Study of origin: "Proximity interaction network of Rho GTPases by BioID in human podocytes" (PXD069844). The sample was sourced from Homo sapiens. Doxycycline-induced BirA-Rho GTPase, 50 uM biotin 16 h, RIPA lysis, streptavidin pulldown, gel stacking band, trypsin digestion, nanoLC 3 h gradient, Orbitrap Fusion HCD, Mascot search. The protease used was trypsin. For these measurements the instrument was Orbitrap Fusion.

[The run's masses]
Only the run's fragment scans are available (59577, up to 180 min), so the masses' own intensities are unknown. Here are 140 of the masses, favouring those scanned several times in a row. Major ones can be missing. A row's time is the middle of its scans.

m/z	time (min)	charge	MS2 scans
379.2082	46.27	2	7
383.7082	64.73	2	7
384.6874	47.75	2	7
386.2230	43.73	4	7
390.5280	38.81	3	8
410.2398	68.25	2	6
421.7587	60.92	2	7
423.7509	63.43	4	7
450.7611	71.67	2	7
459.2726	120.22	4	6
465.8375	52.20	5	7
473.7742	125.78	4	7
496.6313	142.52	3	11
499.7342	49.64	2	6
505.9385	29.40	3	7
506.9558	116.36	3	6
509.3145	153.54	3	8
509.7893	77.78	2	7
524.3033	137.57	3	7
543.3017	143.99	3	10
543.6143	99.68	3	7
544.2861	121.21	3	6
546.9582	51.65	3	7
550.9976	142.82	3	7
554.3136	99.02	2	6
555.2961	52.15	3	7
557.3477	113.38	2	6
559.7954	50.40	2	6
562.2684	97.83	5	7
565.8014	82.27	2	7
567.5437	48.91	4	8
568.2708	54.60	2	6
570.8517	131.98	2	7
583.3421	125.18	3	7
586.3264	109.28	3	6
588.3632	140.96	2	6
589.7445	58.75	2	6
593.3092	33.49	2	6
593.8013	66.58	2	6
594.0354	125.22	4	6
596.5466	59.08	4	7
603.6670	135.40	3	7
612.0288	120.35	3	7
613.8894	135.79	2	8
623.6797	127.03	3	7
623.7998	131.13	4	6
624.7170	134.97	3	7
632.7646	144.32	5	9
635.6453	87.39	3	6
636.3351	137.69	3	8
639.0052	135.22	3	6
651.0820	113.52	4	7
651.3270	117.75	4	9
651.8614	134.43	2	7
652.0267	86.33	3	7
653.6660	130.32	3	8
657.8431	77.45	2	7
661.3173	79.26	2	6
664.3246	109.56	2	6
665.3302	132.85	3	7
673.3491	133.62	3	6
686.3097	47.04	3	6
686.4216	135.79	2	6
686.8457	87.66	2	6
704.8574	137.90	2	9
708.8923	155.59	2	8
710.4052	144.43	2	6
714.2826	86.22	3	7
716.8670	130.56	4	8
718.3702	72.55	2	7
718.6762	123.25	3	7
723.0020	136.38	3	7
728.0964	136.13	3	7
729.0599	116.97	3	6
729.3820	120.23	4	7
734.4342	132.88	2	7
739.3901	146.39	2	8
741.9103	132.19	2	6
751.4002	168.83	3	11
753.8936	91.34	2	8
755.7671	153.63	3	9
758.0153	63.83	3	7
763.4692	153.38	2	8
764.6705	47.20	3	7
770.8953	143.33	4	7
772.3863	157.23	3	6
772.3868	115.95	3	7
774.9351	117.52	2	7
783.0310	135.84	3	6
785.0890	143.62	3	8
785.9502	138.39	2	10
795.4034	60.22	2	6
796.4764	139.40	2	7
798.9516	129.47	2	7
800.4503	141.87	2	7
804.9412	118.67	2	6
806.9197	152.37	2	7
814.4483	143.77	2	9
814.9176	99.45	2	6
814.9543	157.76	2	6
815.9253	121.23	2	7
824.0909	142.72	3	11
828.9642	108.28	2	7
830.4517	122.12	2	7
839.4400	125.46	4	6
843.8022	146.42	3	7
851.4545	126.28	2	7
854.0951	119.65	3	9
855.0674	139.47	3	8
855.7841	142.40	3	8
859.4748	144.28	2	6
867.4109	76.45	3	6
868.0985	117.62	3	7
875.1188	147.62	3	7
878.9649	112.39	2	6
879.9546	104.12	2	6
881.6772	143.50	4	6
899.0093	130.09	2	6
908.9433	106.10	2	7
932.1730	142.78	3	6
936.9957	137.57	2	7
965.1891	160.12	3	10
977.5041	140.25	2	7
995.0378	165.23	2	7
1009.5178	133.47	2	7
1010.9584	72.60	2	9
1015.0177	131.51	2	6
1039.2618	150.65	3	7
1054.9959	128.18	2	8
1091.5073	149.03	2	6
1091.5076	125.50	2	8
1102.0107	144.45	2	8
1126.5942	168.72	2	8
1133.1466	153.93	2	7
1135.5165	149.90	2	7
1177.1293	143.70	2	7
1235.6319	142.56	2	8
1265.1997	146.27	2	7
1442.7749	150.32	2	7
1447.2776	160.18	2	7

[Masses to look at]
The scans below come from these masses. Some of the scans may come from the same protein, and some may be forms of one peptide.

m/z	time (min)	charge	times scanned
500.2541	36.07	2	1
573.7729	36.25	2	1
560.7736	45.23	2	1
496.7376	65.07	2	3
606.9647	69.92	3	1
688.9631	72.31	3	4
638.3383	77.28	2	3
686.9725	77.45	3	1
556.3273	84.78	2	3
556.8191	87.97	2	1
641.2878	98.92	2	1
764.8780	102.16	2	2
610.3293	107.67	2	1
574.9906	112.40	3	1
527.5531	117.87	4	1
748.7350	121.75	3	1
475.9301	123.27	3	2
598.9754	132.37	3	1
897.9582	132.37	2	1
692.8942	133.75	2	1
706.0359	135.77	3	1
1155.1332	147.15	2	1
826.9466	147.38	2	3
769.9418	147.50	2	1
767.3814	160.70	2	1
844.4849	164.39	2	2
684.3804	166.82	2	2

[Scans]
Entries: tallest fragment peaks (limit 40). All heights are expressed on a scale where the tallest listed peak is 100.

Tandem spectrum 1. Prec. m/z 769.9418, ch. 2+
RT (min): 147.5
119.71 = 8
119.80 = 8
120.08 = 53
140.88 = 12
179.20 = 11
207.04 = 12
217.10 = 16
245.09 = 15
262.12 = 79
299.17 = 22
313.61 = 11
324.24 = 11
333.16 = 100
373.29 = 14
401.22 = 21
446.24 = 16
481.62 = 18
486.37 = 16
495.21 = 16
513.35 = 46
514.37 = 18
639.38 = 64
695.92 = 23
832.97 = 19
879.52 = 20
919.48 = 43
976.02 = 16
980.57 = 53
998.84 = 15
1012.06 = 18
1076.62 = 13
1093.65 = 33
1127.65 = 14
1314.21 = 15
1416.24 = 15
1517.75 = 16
Fragment annotation:
333.16,b3
262.12,b2
980.57,y8
120.08,imm F
1093.65,y9
299.17,int(NAL)
879.52,y7
486.37,y4
446.24,b4
495.21,int(TTYE)
245.09,b2-NH3
373.29,y3
1076.62,y9-NH3
Proposed peptide: FNALITTYEILLK (99%)
Protein: Chromodomain-helicase-DNA-binding protein 2 (CHD2, O14647)

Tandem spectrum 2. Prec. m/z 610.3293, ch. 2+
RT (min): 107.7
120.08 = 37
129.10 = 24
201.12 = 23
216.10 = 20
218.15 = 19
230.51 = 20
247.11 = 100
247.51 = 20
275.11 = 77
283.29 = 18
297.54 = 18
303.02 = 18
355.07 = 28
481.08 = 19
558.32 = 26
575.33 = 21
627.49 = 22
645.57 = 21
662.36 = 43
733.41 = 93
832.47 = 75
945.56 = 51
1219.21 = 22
Fragment annotation:
247.11,a2
733.41,y7
275.11,b2
832.47,y8
945.56,y9
662.36,y6
120.08,imm F
575.33,y5
Proposed peptide: C(+58.01)ILVASPGFVR (99%)
Protein: Protein pelota homolog (PELO, Q9BRX2)

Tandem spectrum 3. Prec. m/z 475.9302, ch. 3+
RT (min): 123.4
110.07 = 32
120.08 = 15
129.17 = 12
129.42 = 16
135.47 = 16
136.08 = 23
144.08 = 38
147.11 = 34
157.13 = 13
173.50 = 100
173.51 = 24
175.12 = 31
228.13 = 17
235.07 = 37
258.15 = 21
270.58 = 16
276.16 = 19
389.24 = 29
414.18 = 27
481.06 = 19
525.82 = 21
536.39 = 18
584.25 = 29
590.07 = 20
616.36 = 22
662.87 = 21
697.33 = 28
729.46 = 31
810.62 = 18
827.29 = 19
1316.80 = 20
Fragment annotation:
235.07,a2
147.11,y1
110.07,imm H
729.46,y6
584.25,b5
389.24,y3
697.33,b6
616.36,y5
662.87,y11^2+
525.82,y9^2+
258.15,y2-H2O
276.16,y2
228.13,int(LN)
Proposed peptide: TC(+58.01)LHAILNILEK (99%)
Protein: Nuclear pore complex protein Nup205 (NUP205, Q92621)

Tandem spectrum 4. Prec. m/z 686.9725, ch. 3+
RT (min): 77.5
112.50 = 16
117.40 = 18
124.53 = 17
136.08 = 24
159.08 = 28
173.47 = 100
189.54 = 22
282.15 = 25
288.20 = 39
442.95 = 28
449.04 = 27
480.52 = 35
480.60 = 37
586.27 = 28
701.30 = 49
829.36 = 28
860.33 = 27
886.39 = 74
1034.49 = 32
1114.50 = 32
Fragment annotation:
886.39,y8
701.30,y5
1114.50,y10
829.36,y7
586.27,y4
Proposed peptide: AATGEEVSAEDLGGADLHC(+58.01)R (90%)
Protein: Methylcrotonoyl-CoA carboxylase beta chain, mitochondrial (MCCC2, Q9HCC0)

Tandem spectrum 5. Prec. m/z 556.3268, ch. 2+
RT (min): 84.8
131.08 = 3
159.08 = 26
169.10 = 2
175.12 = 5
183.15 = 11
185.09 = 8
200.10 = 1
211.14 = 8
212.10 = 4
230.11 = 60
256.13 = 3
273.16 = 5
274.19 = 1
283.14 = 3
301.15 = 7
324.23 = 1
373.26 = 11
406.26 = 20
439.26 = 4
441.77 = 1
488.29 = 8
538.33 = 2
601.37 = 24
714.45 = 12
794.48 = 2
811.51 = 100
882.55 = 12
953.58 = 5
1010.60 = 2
Fragment annotation:
811.51,y7
230.11,b3
159.08,b2
601.37,y5
406.26,y7^2+
714.45,y6
882.55,y8
183.15,int(PI-CO)
373.26,y3
488.29,y4
211.14,int(PI)
301.15,b4
175.12,y1
953.58,y9
273.16,a4
212.10,b3-H2O
439.26,int(PIID)
131.08,a2
283.14,b4-H2O
1010.60,y10
538.33,int(PIIDV)
794.48,y7-NH3
169.10,int(AP)
441.77,y8^2+
200.10,int(GAA)
274.19,y2
324.23,int(PII)
Proposed peptide: TGAAPIIDVVR (99%)
Protein: Large ribosomal subunit protein uL15 (RPL27A, P46776)

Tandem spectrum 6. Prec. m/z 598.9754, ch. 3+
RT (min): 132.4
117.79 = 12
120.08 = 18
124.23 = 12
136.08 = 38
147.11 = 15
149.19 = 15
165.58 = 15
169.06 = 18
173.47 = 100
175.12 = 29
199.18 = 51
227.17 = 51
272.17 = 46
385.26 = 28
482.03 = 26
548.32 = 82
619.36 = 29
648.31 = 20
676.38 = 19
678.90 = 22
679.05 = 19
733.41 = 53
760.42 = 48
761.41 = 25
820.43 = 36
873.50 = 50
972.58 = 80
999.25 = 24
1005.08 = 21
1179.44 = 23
Fragment annotation:
548.32,y4
733.41,y7
272.17,y2
136.08,imm Y
820.43,y8
619.36,y5
175.12,y1
385.26,y3
648.31,b5
676.38,y6
Proposed peptide: LPC(+58.01)IYLVDSGGAYLPR (99%)
Protein: Methylcrotonoyl-CoA carboxylase beta chain, mitochondrial (MCCC2, Q9HCC0)

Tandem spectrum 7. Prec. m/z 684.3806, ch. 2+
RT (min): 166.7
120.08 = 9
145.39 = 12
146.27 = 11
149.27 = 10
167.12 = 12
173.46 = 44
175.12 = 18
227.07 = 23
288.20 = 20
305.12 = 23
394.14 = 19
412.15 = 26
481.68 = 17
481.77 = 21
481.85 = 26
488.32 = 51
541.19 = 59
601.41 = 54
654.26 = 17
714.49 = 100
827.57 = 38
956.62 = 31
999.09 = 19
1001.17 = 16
Fragment annotation:
714.49,y6
541.19,b5
601.41,y5
488.32,y4
827.57,y7
956.62,y8
412.15,b4
227.07,b2
288.20,y2
394.14,b4-H2O
175.12,y1
Proposed peptide: EN(-17.03)GQEILLSLIR (70%)
Protein: Chromodomain-helicase-DNA-binding protein 2 (CHD2, O14647), if the peptide is right

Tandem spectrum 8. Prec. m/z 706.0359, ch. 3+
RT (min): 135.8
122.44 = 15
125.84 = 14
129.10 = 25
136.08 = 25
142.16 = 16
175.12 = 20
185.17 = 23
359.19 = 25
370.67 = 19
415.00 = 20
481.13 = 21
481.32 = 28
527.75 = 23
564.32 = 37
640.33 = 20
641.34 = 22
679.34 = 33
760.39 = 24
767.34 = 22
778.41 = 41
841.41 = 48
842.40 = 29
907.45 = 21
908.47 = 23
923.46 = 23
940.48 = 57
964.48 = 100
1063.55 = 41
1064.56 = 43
Fragment annotation:
964.48,y8
940.48,b10
841.41,b9
1064.56,y9 isotope
778.41,y6
1063.55,y9
564.32,y4
679.34,y5
760.39,y6-H2O
908.47,y7 isotope
923.46,b10-NH3
907.45,y7
640.33,b7
175.12,y1
Proposed peptide: IPTGAEASNVLVGEVDFLER (99%)
Protein: Sodium bicarbonate cotransporter 3 (SLC4A7, Q9Y6M7)

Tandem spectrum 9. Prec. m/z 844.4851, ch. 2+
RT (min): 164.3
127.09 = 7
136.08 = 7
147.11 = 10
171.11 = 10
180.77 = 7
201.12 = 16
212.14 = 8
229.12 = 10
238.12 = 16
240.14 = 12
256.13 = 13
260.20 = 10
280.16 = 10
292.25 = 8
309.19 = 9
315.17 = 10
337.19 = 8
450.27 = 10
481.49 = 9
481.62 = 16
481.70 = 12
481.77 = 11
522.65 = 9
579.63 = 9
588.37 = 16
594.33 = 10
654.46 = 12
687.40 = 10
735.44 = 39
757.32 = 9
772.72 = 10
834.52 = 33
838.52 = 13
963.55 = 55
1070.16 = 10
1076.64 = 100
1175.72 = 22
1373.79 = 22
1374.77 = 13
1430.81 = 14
Fragment annotation:
1076.64,y9
963.55,y8
735.44,y6
834.52,y7
1175.72,y10
1373.79,y12
588.37,y5
238.12,int(GPT-H2O)
201.12,int(SI)
1430.81,y13
256.13,int(GPT)
240.14,b3-H2O
315.17,b4
594.33,b7-H2O
687.40,y12^2+
147.11,y1
260.20,y2
171.11,int(IG)
229.12,int(EV)
Proposed peptide: GSIGPTVLEVFNTLLK (99%)
Protein: Protein EFR3 homolog A (EFR3A, Q14156)

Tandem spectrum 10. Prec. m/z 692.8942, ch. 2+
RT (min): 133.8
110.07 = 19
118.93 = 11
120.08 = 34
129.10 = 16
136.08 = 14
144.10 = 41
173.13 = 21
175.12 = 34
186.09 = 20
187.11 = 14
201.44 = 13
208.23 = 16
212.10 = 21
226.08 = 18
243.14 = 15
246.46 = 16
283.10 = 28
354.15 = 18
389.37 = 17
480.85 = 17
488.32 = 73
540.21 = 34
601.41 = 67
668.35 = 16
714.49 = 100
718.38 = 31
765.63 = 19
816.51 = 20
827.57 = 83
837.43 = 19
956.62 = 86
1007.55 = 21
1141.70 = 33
Fragment annotation:
714.49,y6
956.62,y8
827.57,y7
488.32,y4
601.41,y5
540.21,b5-H2O
175.12,y1
1141.70,y10
283.10,b3-H2O
186.09,int(GQ)
226.08,b2-H2O
243.14,int(EI)
Proposed peptide: ENGQEILLSLIR (99%)
Protein: Chromodomain-helicase-DNA-binding protein 2 (CHD2, O14647)

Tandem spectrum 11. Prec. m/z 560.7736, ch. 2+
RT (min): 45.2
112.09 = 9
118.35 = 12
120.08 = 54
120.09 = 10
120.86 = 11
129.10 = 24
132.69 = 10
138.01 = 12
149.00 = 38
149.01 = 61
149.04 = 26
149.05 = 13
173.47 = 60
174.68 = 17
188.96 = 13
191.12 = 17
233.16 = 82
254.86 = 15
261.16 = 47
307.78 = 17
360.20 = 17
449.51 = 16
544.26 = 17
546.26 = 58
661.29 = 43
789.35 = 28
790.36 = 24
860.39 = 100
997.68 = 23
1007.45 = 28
Fragment annotation:
860.39,y8
233.16,a2
546.26,y5
120.08,imm F
261.16,b2
661.29,y6
789.35,y7
1007.45,y9
360.20,y3
112.09,imm R-NH3
Proposed peptide: IFAQDGEGQR (99%)
Protein: Filamin-B (FLNB, O75369)

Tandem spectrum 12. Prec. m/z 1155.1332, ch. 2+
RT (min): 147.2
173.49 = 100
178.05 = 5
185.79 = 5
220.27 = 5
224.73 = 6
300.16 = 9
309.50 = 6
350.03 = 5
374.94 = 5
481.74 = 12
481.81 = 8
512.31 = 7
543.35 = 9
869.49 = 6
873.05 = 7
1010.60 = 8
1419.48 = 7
Fragment annotation:
543.35,y5
300.16,b3
512.31,b5
Proposed peptide: GELLVLDLQGVGENLTDPSVIK (60%)
Protein: Transient receptor potential cation channel subfamily M member 7 (TRPM7, Q96QT4) (or a close relative), if the peptide is right

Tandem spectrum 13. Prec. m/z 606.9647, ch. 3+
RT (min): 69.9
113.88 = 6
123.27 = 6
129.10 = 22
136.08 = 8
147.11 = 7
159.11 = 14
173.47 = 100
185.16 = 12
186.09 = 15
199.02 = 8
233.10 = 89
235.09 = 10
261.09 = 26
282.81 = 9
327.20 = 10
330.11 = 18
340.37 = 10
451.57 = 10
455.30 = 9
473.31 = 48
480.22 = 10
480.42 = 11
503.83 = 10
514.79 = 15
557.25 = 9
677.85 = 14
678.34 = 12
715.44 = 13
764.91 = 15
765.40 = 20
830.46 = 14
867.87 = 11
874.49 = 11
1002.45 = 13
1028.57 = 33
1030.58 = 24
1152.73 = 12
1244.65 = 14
Fragment annotation:
233.10,a2
473.31,y4
1028.57,y9
261.09,b2
129.10,y1-H2O
330.11,b3-H2O
514.79,y9^2+
677.85,y12-H2O^2+
1244.65,y11
830.46,y7
715.44,y6
678.34,y12-NH3^2+
327.20,int(PTK)
455.30,y4-H2O
147.11,y1
Proposed peptide: C(+58.01)VSVQTDPTDEIPTKK (90%)
Protein: Protein SON (SON, P18583)

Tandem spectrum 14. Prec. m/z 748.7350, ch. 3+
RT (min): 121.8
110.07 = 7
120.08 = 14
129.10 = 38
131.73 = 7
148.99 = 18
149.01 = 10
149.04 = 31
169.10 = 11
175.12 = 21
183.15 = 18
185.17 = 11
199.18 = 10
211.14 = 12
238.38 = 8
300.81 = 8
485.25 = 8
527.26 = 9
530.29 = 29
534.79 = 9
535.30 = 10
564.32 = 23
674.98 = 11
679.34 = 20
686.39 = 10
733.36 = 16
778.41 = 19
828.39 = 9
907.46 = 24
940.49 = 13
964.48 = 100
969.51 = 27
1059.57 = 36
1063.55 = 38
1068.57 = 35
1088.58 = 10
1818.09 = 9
Compared with scan 8, the neutral mass is about 128.10 Da heavier. The peaks in common include scan 8's y1, y4, y5, y6, y7, y8 and y9. Moved by the same mass: scan 8's b9 to 969.51 (b10 here), b10 to 1068.57 (b11 here).
Fragment annotation:
964.48,y8
1063.55,y9
1068.57,b11
969.51,b10
907.46,y7
564.32,y4
175.12,y1
679.34,y5
778.41,y6
183.15,int(IP-CO)
120.08,imm F
211.14,int(IP)
535.30,b11^2+ isotope
534.79,b11^2+
485.25,b10^2+
Proposed peptide: KIPTGAEASNVLVGEVDFLER (90%)
Protein: Sodium bicarbonate cotransporter 3 (SLC4A7, Q9Y6M7)

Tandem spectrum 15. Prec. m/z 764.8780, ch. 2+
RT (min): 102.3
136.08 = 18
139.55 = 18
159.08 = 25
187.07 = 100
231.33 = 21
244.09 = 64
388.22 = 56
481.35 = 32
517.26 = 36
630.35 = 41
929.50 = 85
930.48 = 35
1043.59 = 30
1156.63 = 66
Fragment annotation:
187.07,b2
929.50,y9
1156.63,y12
244.09,b3
388.22,y4
630.35,y6
517.26,y5
159.08,a2
Proposed peptide: DAGEGGLDLAIEGPSK (90%)
Protein: Filamin-B (FLNB, O75369)

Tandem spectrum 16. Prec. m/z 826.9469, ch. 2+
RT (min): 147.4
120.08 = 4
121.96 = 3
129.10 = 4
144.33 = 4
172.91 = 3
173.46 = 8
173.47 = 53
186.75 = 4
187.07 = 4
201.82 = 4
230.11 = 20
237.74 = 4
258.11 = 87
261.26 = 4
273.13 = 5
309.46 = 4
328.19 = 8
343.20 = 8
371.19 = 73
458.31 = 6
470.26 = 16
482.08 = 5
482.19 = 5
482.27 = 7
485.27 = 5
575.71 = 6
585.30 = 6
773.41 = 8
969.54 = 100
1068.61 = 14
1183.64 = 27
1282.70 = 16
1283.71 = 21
Fragment annotation: no ion series assigned
Proposed peptide: no confident match

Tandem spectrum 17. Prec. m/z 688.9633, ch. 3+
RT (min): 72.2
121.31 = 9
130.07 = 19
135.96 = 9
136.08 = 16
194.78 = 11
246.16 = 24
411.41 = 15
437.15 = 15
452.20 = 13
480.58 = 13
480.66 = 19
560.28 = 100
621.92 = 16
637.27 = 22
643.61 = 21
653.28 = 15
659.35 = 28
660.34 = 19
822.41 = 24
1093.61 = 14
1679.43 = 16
Fragment annotation:
560.28,b5
637.27,y10^2+
136.08,imm Y
452.20,y3-NH3
Proposed peptide: MVLESTMVC(+58.01)VDNSEYMR (60%)
Protein: 26S proteasome non-ATPase regulatory subunit 4 (PSMD4, P55036), if the peptide is right

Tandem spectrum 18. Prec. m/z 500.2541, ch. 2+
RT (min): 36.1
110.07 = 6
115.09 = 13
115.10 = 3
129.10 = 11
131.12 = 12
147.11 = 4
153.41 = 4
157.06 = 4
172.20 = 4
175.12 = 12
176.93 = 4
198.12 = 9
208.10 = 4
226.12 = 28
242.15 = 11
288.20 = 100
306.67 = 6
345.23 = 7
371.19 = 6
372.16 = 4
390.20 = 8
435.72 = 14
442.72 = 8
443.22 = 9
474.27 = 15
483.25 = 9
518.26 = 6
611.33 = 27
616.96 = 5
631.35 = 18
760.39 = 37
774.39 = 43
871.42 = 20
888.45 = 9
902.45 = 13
Fragment annotation:
774.39,y6
226.12,b2
611.33,y5
474.27,y4
902.45,y7
175.12,y1
443.22,y7-NH3^2+
198.12,a2
442.72,y7-H2O^2+
345.23,y3
110.07,imm H
372.16,b3-NH3
Proposed peptide: PQYHEIGR (99%)
Protein: Sodium bicarbonate cotransporter 3 (SLC4A7, Q9Y6M7)

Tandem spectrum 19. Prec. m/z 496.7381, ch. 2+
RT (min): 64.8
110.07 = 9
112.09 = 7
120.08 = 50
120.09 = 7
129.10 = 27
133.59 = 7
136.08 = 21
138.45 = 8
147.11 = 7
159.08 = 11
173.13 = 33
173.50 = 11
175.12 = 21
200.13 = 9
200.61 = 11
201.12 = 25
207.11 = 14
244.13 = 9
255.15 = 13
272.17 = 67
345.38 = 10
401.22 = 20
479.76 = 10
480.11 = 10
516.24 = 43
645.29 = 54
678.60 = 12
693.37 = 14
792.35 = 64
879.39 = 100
Fragment annotation:
879.39,y7
272.17,y2
792.35,y6
645.29,y5
120.08,imm F
516.24,y4
173.13,a2
201.12,b2
175.12,y1
401.22,y3
255.15,y2-NH3
112.09,imm R-NH3
Proposed peptide: ISFEDEPR (99%)
Protein: Sodium bicarbonate cotransporter 3 (SLC4A7, Q9Y6M7)

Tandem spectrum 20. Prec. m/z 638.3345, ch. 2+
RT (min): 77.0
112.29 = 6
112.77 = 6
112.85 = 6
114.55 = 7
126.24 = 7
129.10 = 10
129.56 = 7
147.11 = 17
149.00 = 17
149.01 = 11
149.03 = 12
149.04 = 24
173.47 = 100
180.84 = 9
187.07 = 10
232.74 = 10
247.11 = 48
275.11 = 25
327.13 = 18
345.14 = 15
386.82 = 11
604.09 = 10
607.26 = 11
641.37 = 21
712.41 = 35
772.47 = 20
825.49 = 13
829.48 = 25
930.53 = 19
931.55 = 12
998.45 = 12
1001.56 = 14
Fragment annotation:
247.11,a2
275.11,b2
829.48,y9
772.47,y8
930.53,y10
147.11,y1
1001.56,y11
129.10,y1-H2O
Proposed peptide: C(+58.01)LATGPGIASTVK (90%)
Protein: Filamin-B (FLNB, O75369)

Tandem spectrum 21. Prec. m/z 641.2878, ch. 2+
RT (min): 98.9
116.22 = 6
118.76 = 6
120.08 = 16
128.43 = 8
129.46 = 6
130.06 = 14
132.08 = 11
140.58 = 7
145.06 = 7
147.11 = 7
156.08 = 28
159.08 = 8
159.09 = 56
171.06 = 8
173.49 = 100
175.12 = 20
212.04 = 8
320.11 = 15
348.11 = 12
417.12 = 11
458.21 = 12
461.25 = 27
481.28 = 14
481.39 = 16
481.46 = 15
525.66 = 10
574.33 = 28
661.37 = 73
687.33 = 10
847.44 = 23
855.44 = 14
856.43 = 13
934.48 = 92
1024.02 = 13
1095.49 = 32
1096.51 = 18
Fragment annotation:
934.48,y8
661.37,y6
159.09,imm W
1095.49,y9
574.33,y5
461.25,y4
847.44,y7
175.12,y1
320.11,a2
348.11,b2
417.12,b3-H2O
Proposed peptide: WC(+58.01)SWSLSQAR (99%)
Protein: Amino acid transporter heavy chain SLC3A2 (SLC3A2, P08195)

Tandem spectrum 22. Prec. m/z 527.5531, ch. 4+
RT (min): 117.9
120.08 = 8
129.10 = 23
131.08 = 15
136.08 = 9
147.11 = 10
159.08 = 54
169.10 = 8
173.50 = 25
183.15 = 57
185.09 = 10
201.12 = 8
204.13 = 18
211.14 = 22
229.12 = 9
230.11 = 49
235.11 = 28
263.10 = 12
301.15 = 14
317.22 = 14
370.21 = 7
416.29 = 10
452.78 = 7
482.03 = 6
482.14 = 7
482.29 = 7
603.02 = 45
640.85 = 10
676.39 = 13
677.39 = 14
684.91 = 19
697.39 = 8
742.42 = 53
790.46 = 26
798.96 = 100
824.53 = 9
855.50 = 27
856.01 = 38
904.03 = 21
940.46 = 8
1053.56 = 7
Compared with scan 5, the neutral mass is about 995.54 Da heavier. The peaks in common include that scan's b2, b3 and b4. Shifted by that mass, divided by the ion's charge: scan 5's y7^2+ to 904.03 (y16^2+ here).
Fragment annotation:
798.96,y14^2+
183.15,int(PI-CO)
159.08,b2
742.42,y13^2+
230.11,b3
603.02,y16^3+
856.01,y15^2+ isotope
855.50,y15^2+
129.10,y1-H2O
211.14,int(PI)
904.03,y16^2+
684.91,y12^2+
204.13,y2
131.08,a2
301.15,b4
317.22,y3
676.39,y12-NH3^2+
147.11,y1
416.29,y4
136.08,imm Y
229.12,int(ID)
169.10,int(AP)
201.12,int(ID-CO)
Proposed peptide: TGAAPIIDVVRSGYYKVLGK (99%)
Protein: Large ribosomal subunit protein uL15 (RPL27A, P46776)

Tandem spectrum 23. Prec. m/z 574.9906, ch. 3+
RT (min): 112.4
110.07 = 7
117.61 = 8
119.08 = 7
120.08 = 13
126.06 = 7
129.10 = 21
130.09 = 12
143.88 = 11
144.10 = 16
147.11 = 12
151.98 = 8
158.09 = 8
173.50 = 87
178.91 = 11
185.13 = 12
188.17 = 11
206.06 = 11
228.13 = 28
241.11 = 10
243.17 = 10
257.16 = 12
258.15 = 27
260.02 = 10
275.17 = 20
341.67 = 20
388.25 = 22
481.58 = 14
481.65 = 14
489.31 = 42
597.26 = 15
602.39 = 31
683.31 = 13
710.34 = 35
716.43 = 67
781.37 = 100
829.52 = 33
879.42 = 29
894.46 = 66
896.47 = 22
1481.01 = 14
Fragment annotation:
781.37,b7
716.43,y6
894.46,b8
489.31,y4
710.34,b6
829.52,y7
602.39,y5
228.13,int(VQ)
258.15,y2-NH3
388.25,y3
129.10,y1-H2O
275.17,y2
597.26,b5
185.13,int(LA)
147.11,y1
130.09,y1-NH3
257.16,y2-H2O
110.07,imm H
Proposed peptide: AVQHC(+58.01)LALLNLTLQK (99%)
Protein: Nuclear pore complex protein Nup205 (NUP205, Q92621)

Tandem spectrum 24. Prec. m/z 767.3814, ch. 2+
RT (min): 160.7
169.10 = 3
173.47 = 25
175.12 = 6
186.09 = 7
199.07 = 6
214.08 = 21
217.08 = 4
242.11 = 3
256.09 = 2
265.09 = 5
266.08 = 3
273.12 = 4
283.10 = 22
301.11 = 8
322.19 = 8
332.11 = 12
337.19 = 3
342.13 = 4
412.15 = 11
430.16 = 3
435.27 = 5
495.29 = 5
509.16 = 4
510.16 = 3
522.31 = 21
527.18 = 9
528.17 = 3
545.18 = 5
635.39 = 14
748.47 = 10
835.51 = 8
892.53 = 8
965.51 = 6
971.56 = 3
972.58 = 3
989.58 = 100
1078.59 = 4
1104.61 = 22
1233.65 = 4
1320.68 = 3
Fragment annotation:
989.58,y9
283.10,b3-H2O
1104.61,y10
522.31,y4
214.08,b2
635.39,y5
332.11,int(SED)
412.15,b4-H2O
748.47,y6
527.18,b5-H2O
301.11,b3
322.19,y2
835.51,y7
892.53,y8
186.09,a2
175.12,y1
199.07,int(SE-H2O)
435.27,y3
495.29,y9^2+
545.18,b5
342.13,int(EDP)
1233.65,y11
217.08,int(SE)
273.12,a3
242.11,int(PGS)
971.56,y9-H2O
1320.68,y12
430.16,b4
Proposed peptide: (+27.99)-GQSEDPGSLLSLFR (80%)
Protein: Amino acid transporter heavy chain SLC3A2 (SLC3A2, P08195), if the peptide is right

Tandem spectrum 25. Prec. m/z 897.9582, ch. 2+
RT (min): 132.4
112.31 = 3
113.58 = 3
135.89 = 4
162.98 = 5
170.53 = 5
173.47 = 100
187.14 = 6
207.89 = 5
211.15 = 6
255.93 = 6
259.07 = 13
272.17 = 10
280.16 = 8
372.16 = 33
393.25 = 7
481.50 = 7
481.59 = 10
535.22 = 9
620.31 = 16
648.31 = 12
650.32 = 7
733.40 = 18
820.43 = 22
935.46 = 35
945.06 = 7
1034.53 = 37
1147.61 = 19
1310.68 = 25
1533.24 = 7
The same neutral mass as scan 6, in a different charge state and at about the same time. Shared peaks include that scan's b5, y2, y7 and y8.
Fragment annotation:
1034.53,y10
935.46,y9
372.16,b3
1310.68,y12
820.43,y8
1147.61,y11
733.40,y7
620.31,a5
259.07,int(PC(+58.01))
648.31,b5
272.17,y2
535.22,int(PC(+58.01)IY)
211.15,b2
Proposed peptide: LPC(+58.01)IYLVDSGGAYLPR (99%)
Protein: Methylcrotonoyl-CoA carboxylase beta chain, mitochondrial (MCCC2, Q9HCC0)

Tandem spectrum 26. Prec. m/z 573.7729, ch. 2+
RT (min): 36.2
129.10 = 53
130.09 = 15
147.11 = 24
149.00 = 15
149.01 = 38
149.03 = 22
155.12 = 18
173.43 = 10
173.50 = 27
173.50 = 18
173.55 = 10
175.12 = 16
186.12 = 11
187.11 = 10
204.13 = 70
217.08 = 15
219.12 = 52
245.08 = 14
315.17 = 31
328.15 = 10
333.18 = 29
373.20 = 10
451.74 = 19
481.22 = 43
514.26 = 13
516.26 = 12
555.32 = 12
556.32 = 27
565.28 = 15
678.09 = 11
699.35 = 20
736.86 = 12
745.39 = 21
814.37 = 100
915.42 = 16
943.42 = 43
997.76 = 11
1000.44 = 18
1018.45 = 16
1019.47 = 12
Fragment annotation:
814.37,b7
204.13,y2
129.10,y1-H2O
943.42,b8
315.17,y3-H2O
333.18,y3
147.11,y1
699.35,b6
451.74,y8^2+
1000.44,b9
915.42,a8
130.09,y1-NH3
217.08,a2
245.08,b2
514.26,b4
516.26,y9^2+
186.12,y2-H2O
187.11,y2-NH3
Proposed peptide: DELRGQDEGK (99%)
Protein: Surfeit locus protein 6 (SURF6, O75683)

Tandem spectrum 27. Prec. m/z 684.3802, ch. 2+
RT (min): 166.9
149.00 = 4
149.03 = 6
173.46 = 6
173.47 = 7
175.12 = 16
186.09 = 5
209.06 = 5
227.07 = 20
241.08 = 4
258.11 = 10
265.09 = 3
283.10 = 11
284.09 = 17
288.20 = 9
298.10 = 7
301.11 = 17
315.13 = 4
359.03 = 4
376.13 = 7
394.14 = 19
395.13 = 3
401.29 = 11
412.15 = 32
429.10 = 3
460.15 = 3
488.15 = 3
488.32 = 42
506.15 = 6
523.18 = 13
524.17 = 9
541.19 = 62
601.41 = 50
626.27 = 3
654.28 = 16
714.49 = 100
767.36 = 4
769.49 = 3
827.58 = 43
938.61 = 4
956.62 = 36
Compared with scan 10, this peptide measures about 17.03 Da lighter. Shared peaks include that scan's y1, y4, y5, y6, y7 and y8.
Fragment annotation:
714.49,y6
541.19,b5
601.41,y5
827.58,y7
488.32,y4
956.62,y8
412.15,b4
227.07,b2
394.14,b4-H2O
284.09,b3
654.28,b6
175.12,y1
523.18,b5-H2O
283.10,int(N(-17.03)GQ)
401.29,y3
258.11,int(QE)
524.17,b5-NH3
288.20,y2
209.06,b2-H2O
186.09,int(GQ)
938.61,y8-H2O
315.13,int(GQE)
767.36,b7
Proposed peptide: EN(-17.03)GQEILLSLIR (70%)
Protein: Chromodomain-helicase-DNA-binding protein 2 (CHD2, O14647), if the peptide is right

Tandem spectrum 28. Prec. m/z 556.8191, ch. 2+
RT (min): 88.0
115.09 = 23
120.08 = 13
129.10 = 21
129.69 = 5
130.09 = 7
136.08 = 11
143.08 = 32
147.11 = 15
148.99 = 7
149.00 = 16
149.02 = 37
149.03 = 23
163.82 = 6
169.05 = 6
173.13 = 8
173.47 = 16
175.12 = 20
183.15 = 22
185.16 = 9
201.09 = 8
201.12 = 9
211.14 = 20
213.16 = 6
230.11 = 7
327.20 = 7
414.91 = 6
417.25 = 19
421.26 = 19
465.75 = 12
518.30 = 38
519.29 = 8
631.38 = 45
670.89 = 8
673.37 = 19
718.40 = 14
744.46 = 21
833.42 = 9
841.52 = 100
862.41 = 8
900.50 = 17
Fragment annotation:
841.52,y7
631.38,y5
518.30,y4
143.08,b2
115.09,a2
183.15,int(PL-CO)
744.46,y6
211.14,int(PL)
175.12,y1
417.25,y3
421.26,y7^2+
201.09,int(AE)
Proposed peptide: AAEPLLTLER (99%)
Protein: Ribosome quality control complex subunit NEMF (NEMF, O60524)

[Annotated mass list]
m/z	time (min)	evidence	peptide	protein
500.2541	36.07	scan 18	PQYHEIGR	SLC4A7
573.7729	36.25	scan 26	DELRGQDEGK	SURF6
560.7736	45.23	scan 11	IFAQDGEGQR	FLNB
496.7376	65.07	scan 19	ISFEDEPR	SLC4A7
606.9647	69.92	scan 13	C(+58.01)VSVQTDPTDEIPTKK	SON
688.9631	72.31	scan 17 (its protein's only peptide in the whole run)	MVLESTMVC(+58.01)VDNSEYMR (uncertain)	PSMD4, if the peptide is right (rests on one peptide)
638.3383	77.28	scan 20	C(+58.01)LATGPGIASTVK	FLNB
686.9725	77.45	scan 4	AATGEEVSAEDLGGADLHC(+58.01)R	MCCC2
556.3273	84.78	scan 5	TGAAPIIDVVR	RPL27A
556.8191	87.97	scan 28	AAEPLLTLER	NEMF
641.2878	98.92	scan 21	WC(+58.01)SWSLSQAR	SLC3A2
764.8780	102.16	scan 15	DAGEGGLDLAIEGPSK	FLNB
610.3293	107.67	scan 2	C(+58.01)ILVASPGFVR	PELO
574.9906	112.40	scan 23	AVQHC(+58.01)LALLNLTLQK	NUP205
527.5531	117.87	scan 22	TGAAPIIDVVRSGYYKVLGK	RPL27A
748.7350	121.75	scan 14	KIPTGAEASNVLVGEVDFLER	SLC4A7
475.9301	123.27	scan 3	TC(+58.01)LHAILNILEK	NUP205
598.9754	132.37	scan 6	LPC(+58.01)IYLVDSGGAYLPR	MCCC2
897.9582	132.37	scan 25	LPC(+58.01)IYLVDSGGAYLPR	MCCC2
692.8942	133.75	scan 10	ENGQEILLSLIR	CHD2
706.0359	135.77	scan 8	IPTGAEASNVLVGEVDFLER	SLC4A7
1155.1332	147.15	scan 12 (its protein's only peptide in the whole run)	GELLVLDLQGVGENLTDPSVIK (uncertain)	TRPM7 (or a close relative), if the peptide is right (rests on one peptide)
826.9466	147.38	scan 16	unlabelled	-
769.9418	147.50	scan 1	FNALITTYEILLK	CHD2
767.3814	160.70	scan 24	(+27.99)-GQSEDPGSLLSLFR (uncertain)	SLC3A2, if the peptide is right
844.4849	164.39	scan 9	GSIGPTVLEVFNTLLK	EFR3A
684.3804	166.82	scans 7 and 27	EN(-17.03)GQEILLSLIR (uncertain)	CHD2, if the peptide is right

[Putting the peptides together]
- Scans 1 and 10: 2 peptides of Chromodomain-helicase-DNA-binding protein 2 (CHD2, O14647). These scans cover residues 589-601 and 777-788 of its 1828 residues. Scans 7 and 27 may belong here too.
- Scans 3 and 23: 2 peptides of Nuclear pore complex protein Nup205 (NUP205, Q92621). These scans cover residues 845-859 and 1031-1042 of its 2012 residues.
- Scans 4, 6 and 25: 2 peptides of Methylcrotonoyl-CoA carboxylase beta chain, mitochondrial (MCCC2, Q9HCC0). These scans cover residues 165-180 and 249-268 of its 563 residues.
- Scans 5 and 22: 2 peptides of Large ribosomal subunit protein uL15 (RPL27A, P46776). These scans cover residues 95-114 of its 148 residues.
- Scans 8, 14, 18 and 19: 4 peptides of Sodium bicarbonate cotransporter 3 (SLC4A7, Q9Y6M7). These scans cover residues 421-441, 479-486 and 1197-1204 of its 1214 residues.
- Scans 11, 15 and 20: 3 peptides of Filamin-B (FLNB, O75369). These scans cover residues 682-691, 1617-1629 and 1848-1863 of its 2602 residues.